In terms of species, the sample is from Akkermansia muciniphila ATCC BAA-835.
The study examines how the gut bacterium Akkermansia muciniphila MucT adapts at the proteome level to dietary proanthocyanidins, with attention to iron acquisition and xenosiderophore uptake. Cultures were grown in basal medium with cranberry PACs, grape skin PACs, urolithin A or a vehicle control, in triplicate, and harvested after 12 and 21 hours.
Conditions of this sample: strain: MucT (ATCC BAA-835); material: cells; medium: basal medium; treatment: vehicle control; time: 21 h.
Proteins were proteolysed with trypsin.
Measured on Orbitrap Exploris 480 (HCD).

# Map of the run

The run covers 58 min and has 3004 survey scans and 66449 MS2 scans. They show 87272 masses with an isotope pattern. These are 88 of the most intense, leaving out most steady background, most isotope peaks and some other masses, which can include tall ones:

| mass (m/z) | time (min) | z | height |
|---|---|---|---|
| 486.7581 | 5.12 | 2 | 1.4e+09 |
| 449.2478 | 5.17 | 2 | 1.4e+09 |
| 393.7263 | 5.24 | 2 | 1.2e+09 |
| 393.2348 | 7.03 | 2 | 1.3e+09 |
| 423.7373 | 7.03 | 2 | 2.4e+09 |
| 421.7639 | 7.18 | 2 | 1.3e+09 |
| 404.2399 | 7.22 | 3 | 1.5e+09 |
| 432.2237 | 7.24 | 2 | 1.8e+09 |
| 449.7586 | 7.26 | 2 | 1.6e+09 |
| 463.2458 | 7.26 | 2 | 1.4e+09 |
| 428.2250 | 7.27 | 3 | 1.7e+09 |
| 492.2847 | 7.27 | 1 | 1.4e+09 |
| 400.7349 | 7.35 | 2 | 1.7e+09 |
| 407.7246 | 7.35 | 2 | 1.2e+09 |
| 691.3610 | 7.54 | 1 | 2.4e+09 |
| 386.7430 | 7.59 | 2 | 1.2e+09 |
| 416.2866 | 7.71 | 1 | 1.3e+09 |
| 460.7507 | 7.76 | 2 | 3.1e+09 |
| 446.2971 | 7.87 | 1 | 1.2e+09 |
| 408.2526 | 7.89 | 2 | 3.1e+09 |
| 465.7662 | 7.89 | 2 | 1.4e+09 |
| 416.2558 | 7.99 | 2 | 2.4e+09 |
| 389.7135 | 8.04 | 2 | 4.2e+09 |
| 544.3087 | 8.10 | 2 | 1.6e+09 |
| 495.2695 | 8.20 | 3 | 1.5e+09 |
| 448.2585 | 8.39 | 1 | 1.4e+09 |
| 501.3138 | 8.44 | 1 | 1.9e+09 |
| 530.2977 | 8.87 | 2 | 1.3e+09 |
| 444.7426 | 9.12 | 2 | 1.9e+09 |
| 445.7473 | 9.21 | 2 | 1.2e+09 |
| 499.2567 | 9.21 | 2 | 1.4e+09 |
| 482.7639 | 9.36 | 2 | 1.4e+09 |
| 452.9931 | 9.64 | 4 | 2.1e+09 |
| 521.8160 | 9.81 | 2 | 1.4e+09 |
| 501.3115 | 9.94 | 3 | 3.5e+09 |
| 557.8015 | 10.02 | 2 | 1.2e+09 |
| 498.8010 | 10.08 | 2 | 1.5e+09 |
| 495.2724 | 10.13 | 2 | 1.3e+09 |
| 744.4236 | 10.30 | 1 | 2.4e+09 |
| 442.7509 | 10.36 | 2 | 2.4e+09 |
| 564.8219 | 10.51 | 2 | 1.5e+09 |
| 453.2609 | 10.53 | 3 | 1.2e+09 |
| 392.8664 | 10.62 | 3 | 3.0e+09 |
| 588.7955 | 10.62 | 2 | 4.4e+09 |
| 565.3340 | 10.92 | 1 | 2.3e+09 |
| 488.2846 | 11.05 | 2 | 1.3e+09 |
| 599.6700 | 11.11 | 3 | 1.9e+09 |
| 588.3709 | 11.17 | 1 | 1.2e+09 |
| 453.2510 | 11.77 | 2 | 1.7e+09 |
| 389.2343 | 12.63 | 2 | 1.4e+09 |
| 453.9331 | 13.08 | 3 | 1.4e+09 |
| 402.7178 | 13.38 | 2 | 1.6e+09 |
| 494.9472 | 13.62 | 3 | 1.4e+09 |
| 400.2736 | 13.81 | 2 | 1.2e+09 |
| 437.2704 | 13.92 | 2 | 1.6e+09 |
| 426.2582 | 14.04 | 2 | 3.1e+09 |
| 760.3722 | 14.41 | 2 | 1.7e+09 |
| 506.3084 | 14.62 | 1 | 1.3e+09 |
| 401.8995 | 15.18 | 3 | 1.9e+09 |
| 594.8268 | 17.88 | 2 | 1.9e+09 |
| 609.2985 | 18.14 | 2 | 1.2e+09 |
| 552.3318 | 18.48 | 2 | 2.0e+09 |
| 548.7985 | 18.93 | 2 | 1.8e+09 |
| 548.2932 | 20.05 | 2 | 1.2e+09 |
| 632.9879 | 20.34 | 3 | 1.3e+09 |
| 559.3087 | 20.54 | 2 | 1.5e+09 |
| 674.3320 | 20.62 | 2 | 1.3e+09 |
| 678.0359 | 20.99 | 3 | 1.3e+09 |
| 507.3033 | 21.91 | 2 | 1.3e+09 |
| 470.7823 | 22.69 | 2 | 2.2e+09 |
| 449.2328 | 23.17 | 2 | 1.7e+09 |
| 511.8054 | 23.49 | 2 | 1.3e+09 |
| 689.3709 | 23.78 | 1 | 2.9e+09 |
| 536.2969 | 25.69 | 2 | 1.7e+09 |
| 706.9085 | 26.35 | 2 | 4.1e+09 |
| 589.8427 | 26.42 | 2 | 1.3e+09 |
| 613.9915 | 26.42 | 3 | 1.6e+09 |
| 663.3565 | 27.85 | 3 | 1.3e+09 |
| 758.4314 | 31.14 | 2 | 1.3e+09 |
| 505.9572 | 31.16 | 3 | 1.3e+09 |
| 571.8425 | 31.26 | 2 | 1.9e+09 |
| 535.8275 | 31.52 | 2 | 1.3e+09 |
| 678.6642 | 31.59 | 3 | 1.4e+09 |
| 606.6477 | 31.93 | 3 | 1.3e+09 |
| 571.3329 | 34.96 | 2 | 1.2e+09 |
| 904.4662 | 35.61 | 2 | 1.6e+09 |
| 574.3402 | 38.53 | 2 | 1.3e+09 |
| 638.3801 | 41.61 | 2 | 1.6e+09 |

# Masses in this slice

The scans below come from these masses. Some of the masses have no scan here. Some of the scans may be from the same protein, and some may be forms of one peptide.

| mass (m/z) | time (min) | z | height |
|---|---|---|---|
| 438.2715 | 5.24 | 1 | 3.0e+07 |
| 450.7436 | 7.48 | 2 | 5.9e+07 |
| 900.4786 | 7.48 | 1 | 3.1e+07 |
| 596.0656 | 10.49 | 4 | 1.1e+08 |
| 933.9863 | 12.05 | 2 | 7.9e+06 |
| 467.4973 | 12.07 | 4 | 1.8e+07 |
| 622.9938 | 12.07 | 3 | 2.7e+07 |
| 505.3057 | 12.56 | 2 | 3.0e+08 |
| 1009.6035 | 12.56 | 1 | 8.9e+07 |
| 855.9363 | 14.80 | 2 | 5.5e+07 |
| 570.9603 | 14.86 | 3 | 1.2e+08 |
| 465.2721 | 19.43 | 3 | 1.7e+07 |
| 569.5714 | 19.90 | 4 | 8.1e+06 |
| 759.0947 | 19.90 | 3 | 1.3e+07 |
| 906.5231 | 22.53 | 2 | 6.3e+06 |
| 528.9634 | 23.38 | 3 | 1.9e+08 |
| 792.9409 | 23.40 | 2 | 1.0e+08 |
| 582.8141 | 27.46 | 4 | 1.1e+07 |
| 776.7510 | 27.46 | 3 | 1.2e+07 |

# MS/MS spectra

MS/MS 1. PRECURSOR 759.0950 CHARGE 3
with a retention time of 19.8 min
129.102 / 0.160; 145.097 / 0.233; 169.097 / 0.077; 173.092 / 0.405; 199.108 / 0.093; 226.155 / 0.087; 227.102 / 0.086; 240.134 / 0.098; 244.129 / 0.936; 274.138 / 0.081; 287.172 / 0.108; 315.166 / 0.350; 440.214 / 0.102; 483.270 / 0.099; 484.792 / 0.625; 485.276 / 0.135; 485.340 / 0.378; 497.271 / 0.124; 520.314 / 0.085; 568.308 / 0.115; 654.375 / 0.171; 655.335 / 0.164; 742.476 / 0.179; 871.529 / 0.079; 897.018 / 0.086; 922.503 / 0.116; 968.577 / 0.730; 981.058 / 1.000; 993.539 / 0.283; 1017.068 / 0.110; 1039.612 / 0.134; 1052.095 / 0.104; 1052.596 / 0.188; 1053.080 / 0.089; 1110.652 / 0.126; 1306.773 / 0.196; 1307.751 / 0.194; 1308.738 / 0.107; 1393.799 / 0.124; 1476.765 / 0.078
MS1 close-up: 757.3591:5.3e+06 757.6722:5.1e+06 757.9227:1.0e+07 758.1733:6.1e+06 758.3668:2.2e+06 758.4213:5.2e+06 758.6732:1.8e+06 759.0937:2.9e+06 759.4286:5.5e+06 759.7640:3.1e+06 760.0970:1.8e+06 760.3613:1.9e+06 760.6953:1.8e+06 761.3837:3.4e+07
Fragment matches:
* 129.102 = y1-H2O
* 145.097 = a2
* 169.097 = internal AP
* 173.092 = b2
* 199.108 = internal PE-CO
* 226.155 = internal PK
* 227.102 = internal PE
* 240.134 = internal AAP
* 244.129 = b3
* 287.172 = a4
* 315.166 = b4
* 440.214 = internal PAAAE
* 484.792 = y9^2
* 485.340 = y4
* 520.314 = y10^2
* 568.308 = internal PAAAEK
* 742.476 = y7
* 871.529 = y8
* 897.018 = y18^2
* 968.577 = y9
* 981.058 = y20^2
* 1039.612 = y10
* 1052.095 = y22^2
* 1052.596 = y22^2 isotope
* 1110.652 = y11
* 1306.773 = y13
* 1393.799 = y14
Putative peptide: TAAAPAAAEKSPVAAPESAVPKLK (very strong, 99%)
Protein: Uncharacterized protein (Amuc_0126, B2ULS6)

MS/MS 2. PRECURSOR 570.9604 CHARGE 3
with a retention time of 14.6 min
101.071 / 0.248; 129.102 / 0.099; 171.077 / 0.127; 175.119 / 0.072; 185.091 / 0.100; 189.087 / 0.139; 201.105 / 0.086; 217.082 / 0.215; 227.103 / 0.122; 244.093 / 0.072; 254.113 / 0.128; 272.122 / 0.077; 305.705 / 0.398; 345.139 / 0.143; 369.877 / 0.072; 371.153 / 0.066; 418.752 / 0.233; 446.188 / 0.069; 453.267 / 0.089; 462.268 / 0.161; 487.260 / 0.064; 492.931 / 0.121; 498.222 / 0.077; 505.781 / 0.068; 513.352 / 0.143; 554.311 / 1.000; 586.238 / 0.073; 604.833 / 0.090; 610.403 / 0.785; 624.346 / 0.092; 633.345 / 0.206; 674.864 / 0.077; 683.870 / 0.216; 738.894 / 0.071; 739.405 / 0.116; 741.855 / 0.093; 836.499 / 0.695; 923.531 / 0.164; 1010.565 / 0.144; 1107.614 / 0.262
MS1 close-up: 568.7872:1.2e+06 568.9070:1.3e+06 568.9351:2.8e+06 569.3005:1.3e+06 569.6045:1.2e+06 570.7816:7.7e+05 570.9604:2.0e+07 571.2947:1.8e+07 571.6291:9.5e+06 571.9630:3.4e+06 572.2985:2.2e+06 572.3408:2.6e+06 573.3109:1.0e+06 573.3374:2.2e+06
Fragment matches:
* 101.071 = Q immonium
* 175.119 = y1
* 185.091 = internal PS
* 189.087 = a2
* 217.082 = b2
* 227.103 = internal PE
* 244.093 = internal DQ
* 254.113 = internal PSS-H2O
* 272.122 = internal PSS
* 305.705 = y5^2
* 345.139 = b3
* 418.752 = y7^2
* 446.188 = b4
* 453.267 = y8-H2O^2
* 462.268 = y8^2
* 498.222 = internal PSSPE
* 505.781 = y9^2
* 513.352 = y4
* 554.311 = y10^2
* 604.833 = y11^2
* 610.403 = y5
* 624.346 = y12-H2O^2
* 633.345 = y12^2
* 674.864 = y13-H2O^2
* 683.870 = y13^2
* 738.894 = y14-H2O^2
* 836.499 = y7
* 923.531 = y8
* 1010.565 = y9
* 1107.614 = y10
Putative peptide: TDQTGTPSSPEPPKLR (very strong, 99%)
Protein: Uncharacterized protein (Amuc_0126, B2ULS6)

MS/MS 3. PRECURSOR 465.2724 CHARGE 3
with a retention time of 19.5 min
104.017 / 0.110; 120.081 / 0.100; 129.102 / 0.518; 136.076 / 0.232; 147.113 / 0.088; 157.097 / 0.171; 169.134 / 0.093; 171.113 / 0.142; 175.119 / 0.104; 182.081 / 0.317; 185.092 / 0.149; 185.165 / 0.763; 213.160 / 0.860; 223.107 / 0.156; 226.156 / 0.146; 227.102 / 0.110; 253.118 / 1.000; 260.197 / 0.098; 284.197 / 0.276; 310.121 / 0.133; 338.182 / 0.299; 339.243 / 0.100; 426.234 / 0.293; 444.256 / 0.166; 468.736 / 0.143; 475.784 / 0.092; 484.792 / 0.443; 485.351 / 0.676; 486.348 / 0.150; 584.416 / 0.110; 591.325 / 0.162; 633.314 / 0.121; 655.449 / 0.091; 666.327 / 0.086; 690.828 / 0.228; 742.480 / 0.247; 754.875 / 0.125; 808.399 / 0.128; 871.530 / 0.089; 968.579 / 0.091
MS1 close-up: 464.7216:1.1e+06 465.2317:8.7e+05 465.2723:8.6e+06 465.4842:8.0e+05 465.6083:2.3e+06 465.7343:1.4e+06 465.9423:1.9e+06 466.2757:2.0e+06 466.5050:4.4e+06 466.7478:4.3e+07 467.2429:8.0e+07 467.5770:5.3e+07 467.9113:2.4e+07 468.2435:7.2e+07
Compared with scan 1, this peptide measures about 881.47 Da lighter. Recurring here: that scan's y4, y7, y8, y9 and y9^2.
Fragment matches:
* 129.102 = y1-H2O
* 147.113 = y1
* 157.097 = a2
* 185.092 = b2
* 260.197 = y2
* 284.197 = y5-NH3^2
* 426.234 = b5
* 475.784 = y9-H2O^2
* 484.792 = y9^2
* 485.351 = y4
* 584.416 = y5
* 655.449 = y6
* 742.480 = y7
* 871.530 = y8
* 968.579 = y9
Putative peptide: SPVAAPESAVPKLK (very strong, 99%)
Protein: Uncharacterized protein (Amuc_0126, B2ULS6)

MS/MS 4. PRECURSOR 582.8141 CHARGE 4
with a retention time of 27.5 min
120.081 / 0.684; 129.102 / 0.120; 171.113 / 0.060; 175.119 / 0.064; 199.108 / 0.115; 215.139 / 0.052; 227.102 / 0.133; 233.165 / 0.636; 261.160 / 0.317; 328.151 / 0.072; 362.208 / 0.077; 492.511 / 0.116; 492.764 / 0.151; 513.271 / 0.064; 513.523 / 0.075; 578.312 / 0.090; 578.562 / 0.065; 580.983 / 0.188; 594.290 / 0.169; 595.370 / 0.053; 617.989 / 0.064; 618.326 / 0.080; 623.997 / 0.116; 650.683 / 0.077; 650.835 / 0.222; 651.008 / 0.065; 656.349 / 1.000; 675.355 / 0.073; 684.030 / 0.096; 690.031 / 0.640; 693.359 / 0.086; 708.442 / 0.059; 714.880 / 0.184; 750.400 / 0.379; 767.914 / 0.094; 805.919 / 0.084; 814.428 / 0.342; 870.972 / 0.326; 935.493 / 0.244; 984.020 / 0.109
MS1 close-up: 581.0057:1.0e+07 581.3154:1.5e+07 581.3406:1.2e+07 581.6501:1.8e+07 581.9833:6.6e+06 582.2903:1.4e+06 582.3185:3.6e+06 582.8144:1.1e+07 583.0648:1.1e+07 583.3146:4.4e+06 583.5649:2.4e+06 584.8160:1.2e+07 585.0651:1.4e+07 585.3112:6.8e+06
Fragment matches:
* 120.081 = F immonium
* 171.113 = internal TP-CO
* 175.119 = y1
* 199.108 = internal TP
* 215.139 = internal LT
* 227.102 = internal PE
* 233.165 = a2
* 261.160 = b2
* 328.151 = internal TPE
* 362.208 = b3
* 492.511 = y17^4
* 492.764 = y17^4 isotope
* 578.312 = precursor-H2O^4
* 578.562 = precursor-NH3^4
* 580.983 = y15^3
* 594.290 = y10^2
* 623.997 = y16^3
* 650.835 = y11^2
* 656.349 = y17^3
* 690.031 = y18^3
* 714.880 = y12^2
* 750.400 = y13^2
* 805.919 = y14-NH3^2
* 814.428 = y14^2
* 870.972 = y15^2
* 935.493 = y16^2
* 984.020 = y17^2
Putative peptide: FLTPELQAKLAQEQEEAARR (very strong, 99%)
Protein: Uncharacterized protein (Amuc_0126, B2ULS6)

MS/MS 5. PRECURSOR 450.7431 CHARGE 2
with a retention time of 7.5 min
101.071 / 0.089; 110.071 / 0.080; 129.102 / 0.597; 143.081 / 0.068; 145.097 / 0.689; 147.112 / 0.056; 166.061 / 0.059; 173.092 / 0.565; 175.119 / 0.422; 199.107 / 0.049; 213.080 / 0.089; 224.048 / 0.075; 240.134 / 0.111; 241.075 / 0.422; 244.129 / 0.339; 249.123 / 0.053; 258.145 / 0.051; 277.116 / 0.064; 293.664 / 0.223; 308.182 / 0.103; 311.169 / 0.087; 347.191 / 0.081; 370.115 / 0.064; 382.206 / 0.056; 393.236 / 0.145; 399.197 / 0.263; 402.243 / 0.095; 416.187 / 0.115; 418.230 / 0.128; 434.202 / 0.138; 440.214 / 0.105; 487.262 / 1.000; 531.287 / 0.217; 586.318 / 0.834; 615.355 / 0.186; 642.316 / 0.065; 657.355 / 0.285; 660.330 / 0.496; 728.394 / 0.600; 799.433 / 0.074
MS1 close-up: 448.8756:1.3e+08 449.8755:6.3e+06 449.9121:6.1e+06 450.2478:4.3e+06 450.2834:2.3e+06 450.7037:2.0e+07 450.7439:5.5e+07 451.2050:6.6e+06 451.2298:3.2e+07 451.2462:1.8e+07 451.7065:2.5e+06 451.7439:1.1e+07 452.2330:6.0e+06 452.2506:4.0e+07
Relative to scan 1, the neutral mass is about 1374.79 Da lighter. Shared peaks include that scan's b2 and b3. Shifted by that mass, divided by the ion's charge: that scan's y20^2 to 293.664 (y6^2 here).
Fragment matches:
* 129.102 = y1-H2O
* 143.081 = internal AA
* 145.097 = a2
* 147.112 = y1
* 173.092 = b2
* 240.134 = internal AAP
* 244.129 = b3
* 258.145 = y2-H2O
* 293.664 = y6^2
* 311.169 = internal AAAP
* 347.191 = y3
* 418.230 = y4
* 440.214 = internal PAAAE
* 586.318 = y6
* 657.355 = y7
* 728.394 = y8
* 799.433 = y9
Putative peptide: TAAAPAAAEK (very strong, 99%)
Protein: Uncharacterized protein (Amuc_0126, B2ULS6)

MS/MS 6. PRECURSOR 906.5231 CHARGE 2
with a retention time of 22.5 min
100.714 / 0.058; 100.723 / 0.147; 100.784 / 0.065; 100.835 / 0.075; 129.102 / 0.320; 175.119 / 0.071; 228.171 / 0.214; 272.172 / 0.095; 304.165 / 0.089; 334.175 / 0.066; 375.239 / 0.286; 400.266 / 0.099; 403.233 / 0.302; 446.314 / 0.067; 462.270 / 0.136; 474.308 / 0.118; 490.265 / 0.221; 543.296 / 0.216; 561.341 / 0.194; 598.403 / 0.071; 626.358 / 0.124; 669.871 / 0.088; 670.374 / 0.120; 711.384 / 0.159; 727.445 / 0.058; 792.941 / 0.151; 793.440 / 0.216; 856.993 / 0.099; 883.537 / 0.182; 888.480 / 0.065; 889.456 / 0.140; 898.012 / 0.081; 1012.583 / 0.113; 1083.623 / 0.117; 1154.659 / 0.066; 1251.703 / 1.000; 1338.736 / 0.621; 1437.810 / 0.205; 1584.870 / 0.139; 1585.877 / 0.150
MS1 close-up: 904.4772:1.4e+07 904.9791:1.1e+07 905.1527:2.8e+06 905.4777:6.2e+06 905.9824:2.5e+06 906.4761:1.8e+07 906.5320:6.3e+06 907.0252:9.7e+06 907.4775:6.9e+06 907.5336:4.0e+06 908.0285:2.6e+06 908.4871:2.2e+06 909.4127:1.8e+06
Fragment matches:
* 175.119 = y1
* 228.171 = b2
* 272.172 = y2
* 334.175 = internal FVS
* 375.239 = b3
* 400.266 = y3
* 446.314 = a4
* 462.270 = internal KFVS
* 474.308 = b4
* 561.341 = b5
* 598.403 = y5
* 626.358 = y12^2
* 669.871 = y13^2
* 670.374 = y13^2 isotope
* 727.445 = y6
* 792.941 = y15^2
* 793.440 = y15^2 isotope
* 856.993 = y16^2
* 883.537 = y8
* 898.012 = precursor-NH3^2
* 1012.583 = y9
* 1083.623 = y10
* 1154.659 = y11
* 1251.703 = y12
* 1338.736 = y13
* 1437.810 = y14
* 1584.870 = y15
* 1585.877 = y15 isotope
Putative peptide: VKFVSPAAEGVEVVKPR (very strong, 99%)
Protein: Uncharacterized protein (Amuc_0126, B2ULS6)

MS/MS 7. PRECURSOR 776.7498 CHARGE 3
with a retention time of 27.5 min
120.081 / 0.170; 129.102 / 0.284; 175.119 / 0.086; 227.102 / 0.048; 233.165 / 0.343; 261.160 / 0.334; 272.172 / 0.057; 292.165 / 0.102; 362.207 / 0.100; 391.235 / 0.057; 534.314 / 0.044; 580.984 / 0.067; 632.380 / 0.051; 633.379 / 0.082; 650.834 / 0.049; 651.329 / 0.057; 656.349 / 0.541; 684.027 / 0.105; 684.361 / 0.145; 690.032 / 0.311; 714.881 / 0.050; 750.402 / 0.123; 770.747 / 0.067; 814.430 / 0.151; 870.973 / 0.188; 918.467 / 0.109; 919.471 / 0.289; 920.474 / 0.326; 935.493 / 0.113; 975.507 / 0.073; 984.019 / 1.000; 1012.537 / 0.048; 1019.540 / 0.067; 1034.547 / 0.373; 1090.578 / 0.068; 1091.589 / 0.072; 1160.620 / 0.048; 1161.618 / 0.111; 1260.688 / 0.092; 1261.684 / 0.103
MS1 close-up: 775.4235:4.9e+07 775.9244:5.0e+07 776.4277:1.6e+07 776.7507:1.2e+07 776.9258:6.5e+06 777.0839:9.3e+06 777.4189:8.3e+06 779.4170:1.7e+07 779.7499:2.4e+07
The same neutral mass as scan 4, at another charge and at about the same time. Shared peaks include that scan's y12^2, y13^2, y14^2, y15^2, y16^2, y17^2, y17^3 and y18^3.
Fragment matches:
* 120.081 = F immonium
* 175.119 = y1
* 227.102 = internal PE
* 233.165 = a2
* 261.160 = b2
* 362.207 = b3
* 650.834 = y11^2
* 651.329 = y11^2 isotope
* 656.349 = y17^3
* 690.032 = y18^3
* 714.881 = y12^2
* 750.402 = y13^2
* 770.747 = precursor-H2O^3
* 814.430 = y14^2
* 870.973 = y15^2
* 919.471 = b16-H2O^2
* 935.493 = y16^2
* 975.507 = y17-NH3^2
* 984.019 = y17^2
* 1034.547 = y18^2
Putative peptide: FLTPELQAKLAQEQEEAARR (strong, 90%)
Protein: Uncharacterized protein (Amuc_0126, B2ULS6)

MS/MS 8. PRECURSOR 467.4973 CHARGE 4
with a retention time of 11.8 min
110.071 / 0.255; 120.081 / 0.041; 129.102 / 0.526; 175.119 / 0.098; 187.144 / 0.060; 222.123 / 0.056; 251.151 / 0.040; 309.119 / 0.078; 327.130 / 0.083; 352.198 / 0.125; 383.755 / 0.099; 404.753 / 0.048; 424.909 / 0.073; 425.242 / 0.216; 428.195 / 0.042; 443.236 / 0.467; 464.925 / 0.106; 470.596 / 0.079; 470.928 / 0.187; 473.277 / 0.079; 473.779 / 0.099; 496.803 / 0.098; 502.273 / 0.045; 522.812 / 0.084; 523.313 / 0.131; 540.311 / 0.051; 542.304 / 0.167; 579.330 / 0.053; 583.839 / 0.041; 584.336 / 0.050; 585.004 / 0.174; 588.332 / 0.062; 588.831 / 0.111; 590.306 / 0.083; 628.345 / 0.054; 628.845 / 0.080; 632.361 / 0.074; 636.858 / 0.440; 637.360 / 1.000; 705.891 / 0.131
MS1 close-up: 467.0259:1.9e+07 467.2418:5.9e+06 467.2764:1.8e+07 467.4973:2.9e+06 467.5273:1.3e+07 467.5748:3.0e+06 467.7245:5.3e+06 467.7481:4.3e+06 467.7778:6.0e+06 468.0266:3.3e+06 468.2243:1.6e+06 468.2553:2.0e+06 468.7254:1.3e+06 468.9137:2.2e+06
Compared with scan 2, the neutral mass is about 156.10 Da heavier. Recurring here: scan 2's y1. Shifted by that mass, divided by the ion's charge: that scan's y5^2 to 383.755 (y6^2 here), y7^2 to 496.803 (y8^2 here), y9^2 to 583.839 (y10^2 here), y10^2 to 632.361 (y11^2 here).
Fragment matches:
* 175.119 = y1
* 327.130 = b3-H2O
* 383.755 = y6^2
* 496.803 = y8^2
* 583.839 = y10^2
* 584.336 = y10^2 isotope
* 632.361 = y11^2
Putative peptide: TDQTGTPSSPEPPKLRR (strong, 90%)
Protein: Uncharacterized protein (Amuc_0126, B2ULS6)

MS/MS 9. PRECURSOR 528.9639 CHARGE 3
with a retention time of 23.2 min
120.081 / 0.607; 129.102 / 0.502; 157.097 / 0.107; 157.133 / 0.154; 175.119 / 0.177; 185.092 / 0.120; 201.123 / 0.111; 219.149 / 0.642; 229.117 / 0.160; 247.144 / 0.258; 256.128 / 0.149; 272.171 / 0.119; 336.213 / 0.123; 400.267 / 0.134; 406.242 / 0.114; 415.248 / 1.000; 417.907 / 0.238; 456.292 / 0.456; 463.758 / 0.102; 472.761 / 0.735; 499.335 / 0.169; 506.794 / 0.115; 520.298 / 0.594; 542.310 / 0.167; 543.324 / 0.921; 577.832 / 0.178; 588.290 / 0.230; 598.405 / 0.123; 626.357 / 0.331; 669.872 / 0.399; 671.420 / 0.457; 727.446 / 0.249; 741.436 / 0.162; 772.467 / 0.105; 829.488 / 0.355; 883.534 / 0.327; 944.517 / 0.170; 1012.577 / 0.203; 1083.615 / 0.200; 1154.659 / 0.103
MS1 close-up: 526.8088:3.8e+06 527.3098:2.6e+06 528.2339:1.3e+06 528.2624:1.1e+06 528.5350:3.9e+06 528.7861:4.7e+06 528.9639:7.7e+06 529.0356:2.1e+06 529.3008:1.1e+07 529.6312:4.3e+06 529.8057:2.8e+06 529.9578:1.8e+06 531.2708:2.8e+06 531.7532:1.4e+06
Against scan 6, this peptide measures about 227.16 Da lighter. The peaks in common include scan 6's y5, y6, y8, y9, y10, y11, y12^2 and y13^2. Moved by the same mass: scan 6's b4 to 247.144 (b2 here).
Fragment matches:
* 120.081 = F immonium
* 175.119 = y1
* 219.149 = a2
* 247.144 = b2
* 256.128 = internal SPA
* 272.171 = y2
* 400.267 = y3
* 417.907 = y12^3
* 499.335 = y4
* 506.794 = y9^2
* 542.310 = y10^2
* 577.832 = y11^2
* 598.405 = y5
* 626.357 = y12^2
* 669.872 = y13^2
* 727.446 = y6
* 883.534 = y8
* 1012.577 = y9
* 1083.615 = y10
* 1154.659 = y11
Putative peptide: FVSPAAEGVEVVKPR (very strong, 99%)
Protein: Uncharacterized protein (Amuc_0126, B2ULS6)

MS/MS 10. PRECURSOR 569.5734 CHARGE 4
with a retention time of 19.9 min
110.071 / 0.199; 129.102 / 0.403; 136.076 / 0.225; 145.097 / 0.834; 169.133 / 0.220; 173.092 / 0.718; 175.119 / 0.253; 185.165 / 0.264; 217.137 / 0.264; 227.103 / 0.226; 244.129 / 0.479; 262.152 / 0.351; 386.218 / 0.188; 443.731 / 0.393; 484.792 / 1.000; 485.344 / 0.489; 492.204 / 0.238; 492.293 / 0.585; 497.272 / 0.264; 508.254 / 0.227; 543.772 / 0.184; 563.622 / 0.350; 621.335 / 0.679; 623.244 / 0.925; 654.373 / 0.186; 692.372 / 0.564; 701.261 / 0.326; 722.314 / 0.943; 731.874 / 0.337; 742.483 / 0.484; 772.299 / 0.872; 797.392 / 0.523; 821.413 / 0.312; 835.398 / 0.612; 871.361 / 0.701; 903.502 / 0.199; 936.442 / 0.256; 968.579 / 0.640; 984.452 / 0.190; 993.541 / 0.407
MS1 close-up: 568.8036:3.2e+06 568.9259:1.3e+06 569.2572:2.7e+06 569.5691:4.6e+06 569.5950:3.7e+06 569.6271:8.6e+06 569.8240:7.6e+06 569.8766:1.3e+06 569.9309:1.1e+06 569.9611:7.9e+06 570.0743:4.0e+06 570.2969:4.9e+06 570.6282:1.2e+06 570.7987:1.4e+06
Same neutral mass as scan 1, in a different charge state and at about the same time. The peaks in common include that scan's b2, b3, y4, y7, y9 and y9^2.
Fragment matches:
* 129.102 = y1-H2O
* 145.097 = a2
* 173.092 = b2
* 244.129 = b3
* 484.792 = y9^2
* 485.344 = y4
* 654.373 = y20^3
* 742.483 = y7
* 968.579 = y9
Putative peptide: TAAAPAAAEKSPVAAPESAVPKLK (strong, 90%)
Protein: Uncharacterized protein (Amuc_0126, B2ULS6)
Probable co-eluting peptide: HGSMSGSGAVIVMDDSR (3+), giving y1 175.119, y2 262.152, y4 492.204, y5 623.244, y6 722.314, b9 772.299, y7 835.398, b11 984.452

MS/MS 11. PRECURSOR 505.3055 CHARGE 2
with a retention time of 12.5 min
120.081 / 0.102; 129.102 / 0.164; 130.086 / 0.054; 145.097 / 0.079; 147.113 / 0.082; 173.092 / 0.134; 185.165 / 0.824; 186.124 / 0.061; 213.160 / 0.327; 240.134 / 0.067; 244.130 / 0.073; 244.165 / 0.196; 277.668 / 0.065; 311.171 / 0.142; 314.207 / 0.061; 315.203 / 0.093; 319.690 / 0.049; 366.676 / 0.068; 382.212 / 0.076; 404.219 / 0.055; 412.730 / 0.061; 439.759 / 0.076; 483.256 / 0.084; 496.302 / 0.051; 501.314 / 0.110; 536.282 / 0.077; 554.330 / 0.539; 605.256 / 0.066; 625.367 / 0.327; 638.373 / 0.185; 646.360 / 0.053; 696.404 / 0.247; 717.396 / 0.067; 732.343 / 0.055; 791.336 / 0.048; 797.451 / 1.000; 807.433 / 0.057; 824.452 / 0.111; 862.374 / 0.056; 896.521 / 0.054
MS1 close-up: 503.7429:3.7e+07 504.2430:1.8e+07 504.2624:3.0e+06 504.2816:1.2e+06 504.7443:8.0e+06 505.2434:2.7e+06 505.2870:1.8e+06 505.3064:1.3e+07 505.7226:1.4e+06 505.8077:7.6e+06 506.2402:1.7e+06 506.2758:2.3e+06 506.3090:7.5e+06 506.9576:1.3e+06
Fragment matches:
* 129.102 = y1-H2O
* 130.086 = y1-NH3
* 145.097 = internal TA-CO
* 147.113 = y1
* 173.092 = internal TA
* 185.165 = a2
* 213.160 = b2
* 240.134 = internal AAP
* 244.130 = internal TAA
* 244.165 = y2
* 277.668 = y6^2
* 311.171 = internal AAPA
* 314.207 = b3
* 315.203 = y3
* 439.759 = y10-H2O^2
* 496.302 = precursor-H2O^2
* 554.330 = y6
* 625.367 = y7
* 696.404 = y8
* 797.451 = y9
* 896.521 = y10
Putative peptide: LVTAAPAAAPK (very strong, 99%)
Protein: Uncharacterized protein (Amuc_0126, B2ULS6)

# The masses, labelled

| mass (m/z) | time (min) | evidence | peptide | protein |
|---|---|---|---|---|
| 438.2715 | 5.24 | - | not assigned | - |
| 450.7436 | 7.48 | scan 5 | TAAAPAAAEK | Uncharacterized protein (B2ULS6) |
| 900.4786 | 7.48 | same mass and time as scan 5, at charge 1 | TAAAPAAAEK | Uncharacterized protein (B2ULS6) |
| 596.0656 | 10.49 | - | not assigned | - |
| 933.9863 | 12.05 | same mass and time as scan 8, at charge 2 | TDQTGTPSSPEPPKLRR | Uncharacterized protein (B2ULS6) |
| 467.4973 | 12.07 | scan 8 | TDQTGTPSSPEPPKLRR | Uncharacterized protein (B2ULS6) |
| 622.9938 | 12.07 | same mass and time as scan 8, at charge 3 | TDQTGTPSSPEPPKLRR | Uncharacterized protein (B2ULS6) |
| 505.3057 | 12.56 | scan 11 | LVTAAPAAAPK | Uncharacterized protein (B2ULS6) |
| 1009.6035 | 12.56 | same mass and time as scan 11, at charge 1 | LVTAAPAAAPK | Uncharacterized protein (B2ULS6) |
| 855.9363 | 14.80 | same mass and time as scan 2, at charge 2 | TDQTGTPSSPEPPKLR | Uncharacterized protein (B2ULS6) |
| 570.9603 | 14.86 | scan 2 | TDQTGTPSSPEPPKLR | Uncharacterized protein (B2ULS6) |
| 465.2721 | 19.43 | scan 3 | SPVAAPESAVPKLK | Uncharacterized protein (B2ULS6) |
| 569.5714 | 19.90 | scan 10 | TAAAPAAAEKSPVAAPESAVPKLK | Uncharacterized protein (B2ULS6) |
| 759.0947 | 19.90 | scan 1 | TAAAPAAAEKSPVAAPESAVPKLK | Uncharacterized protein (B2ULS6) |
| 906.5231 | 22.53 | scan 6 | VKFVSPAAEGVEVVKPR | Uncharacterized protein (B2ULS6) |
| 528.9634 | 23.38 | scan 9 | FVSPAAEGVEVVKPR | Uncharacterized protein (B2ULS6) |
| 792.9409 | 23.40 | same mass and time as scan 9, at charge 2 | FVSPAAEGVEVVKPR | Uncharacterized protein (B2ULS6) |
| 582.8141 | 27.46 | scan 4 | FLTPELQAKLAQEQEEAARR | Uncharacterized protein (B2ULS6) |
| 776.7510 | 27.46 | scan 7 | FLTPELQAKLAQEQEEAARR | Uncharacterized protein (B2ULS6) |

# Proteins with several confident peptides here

- Scans 1, 2, 3, 4, 5, 6, 7, 8, 9, 10 and 11: 9 peptides of Uncharacterized protein (Amuc_0126, B2ULS6). These scans cover residues 2-18, 20-67 and 219-242 of its 769 residues.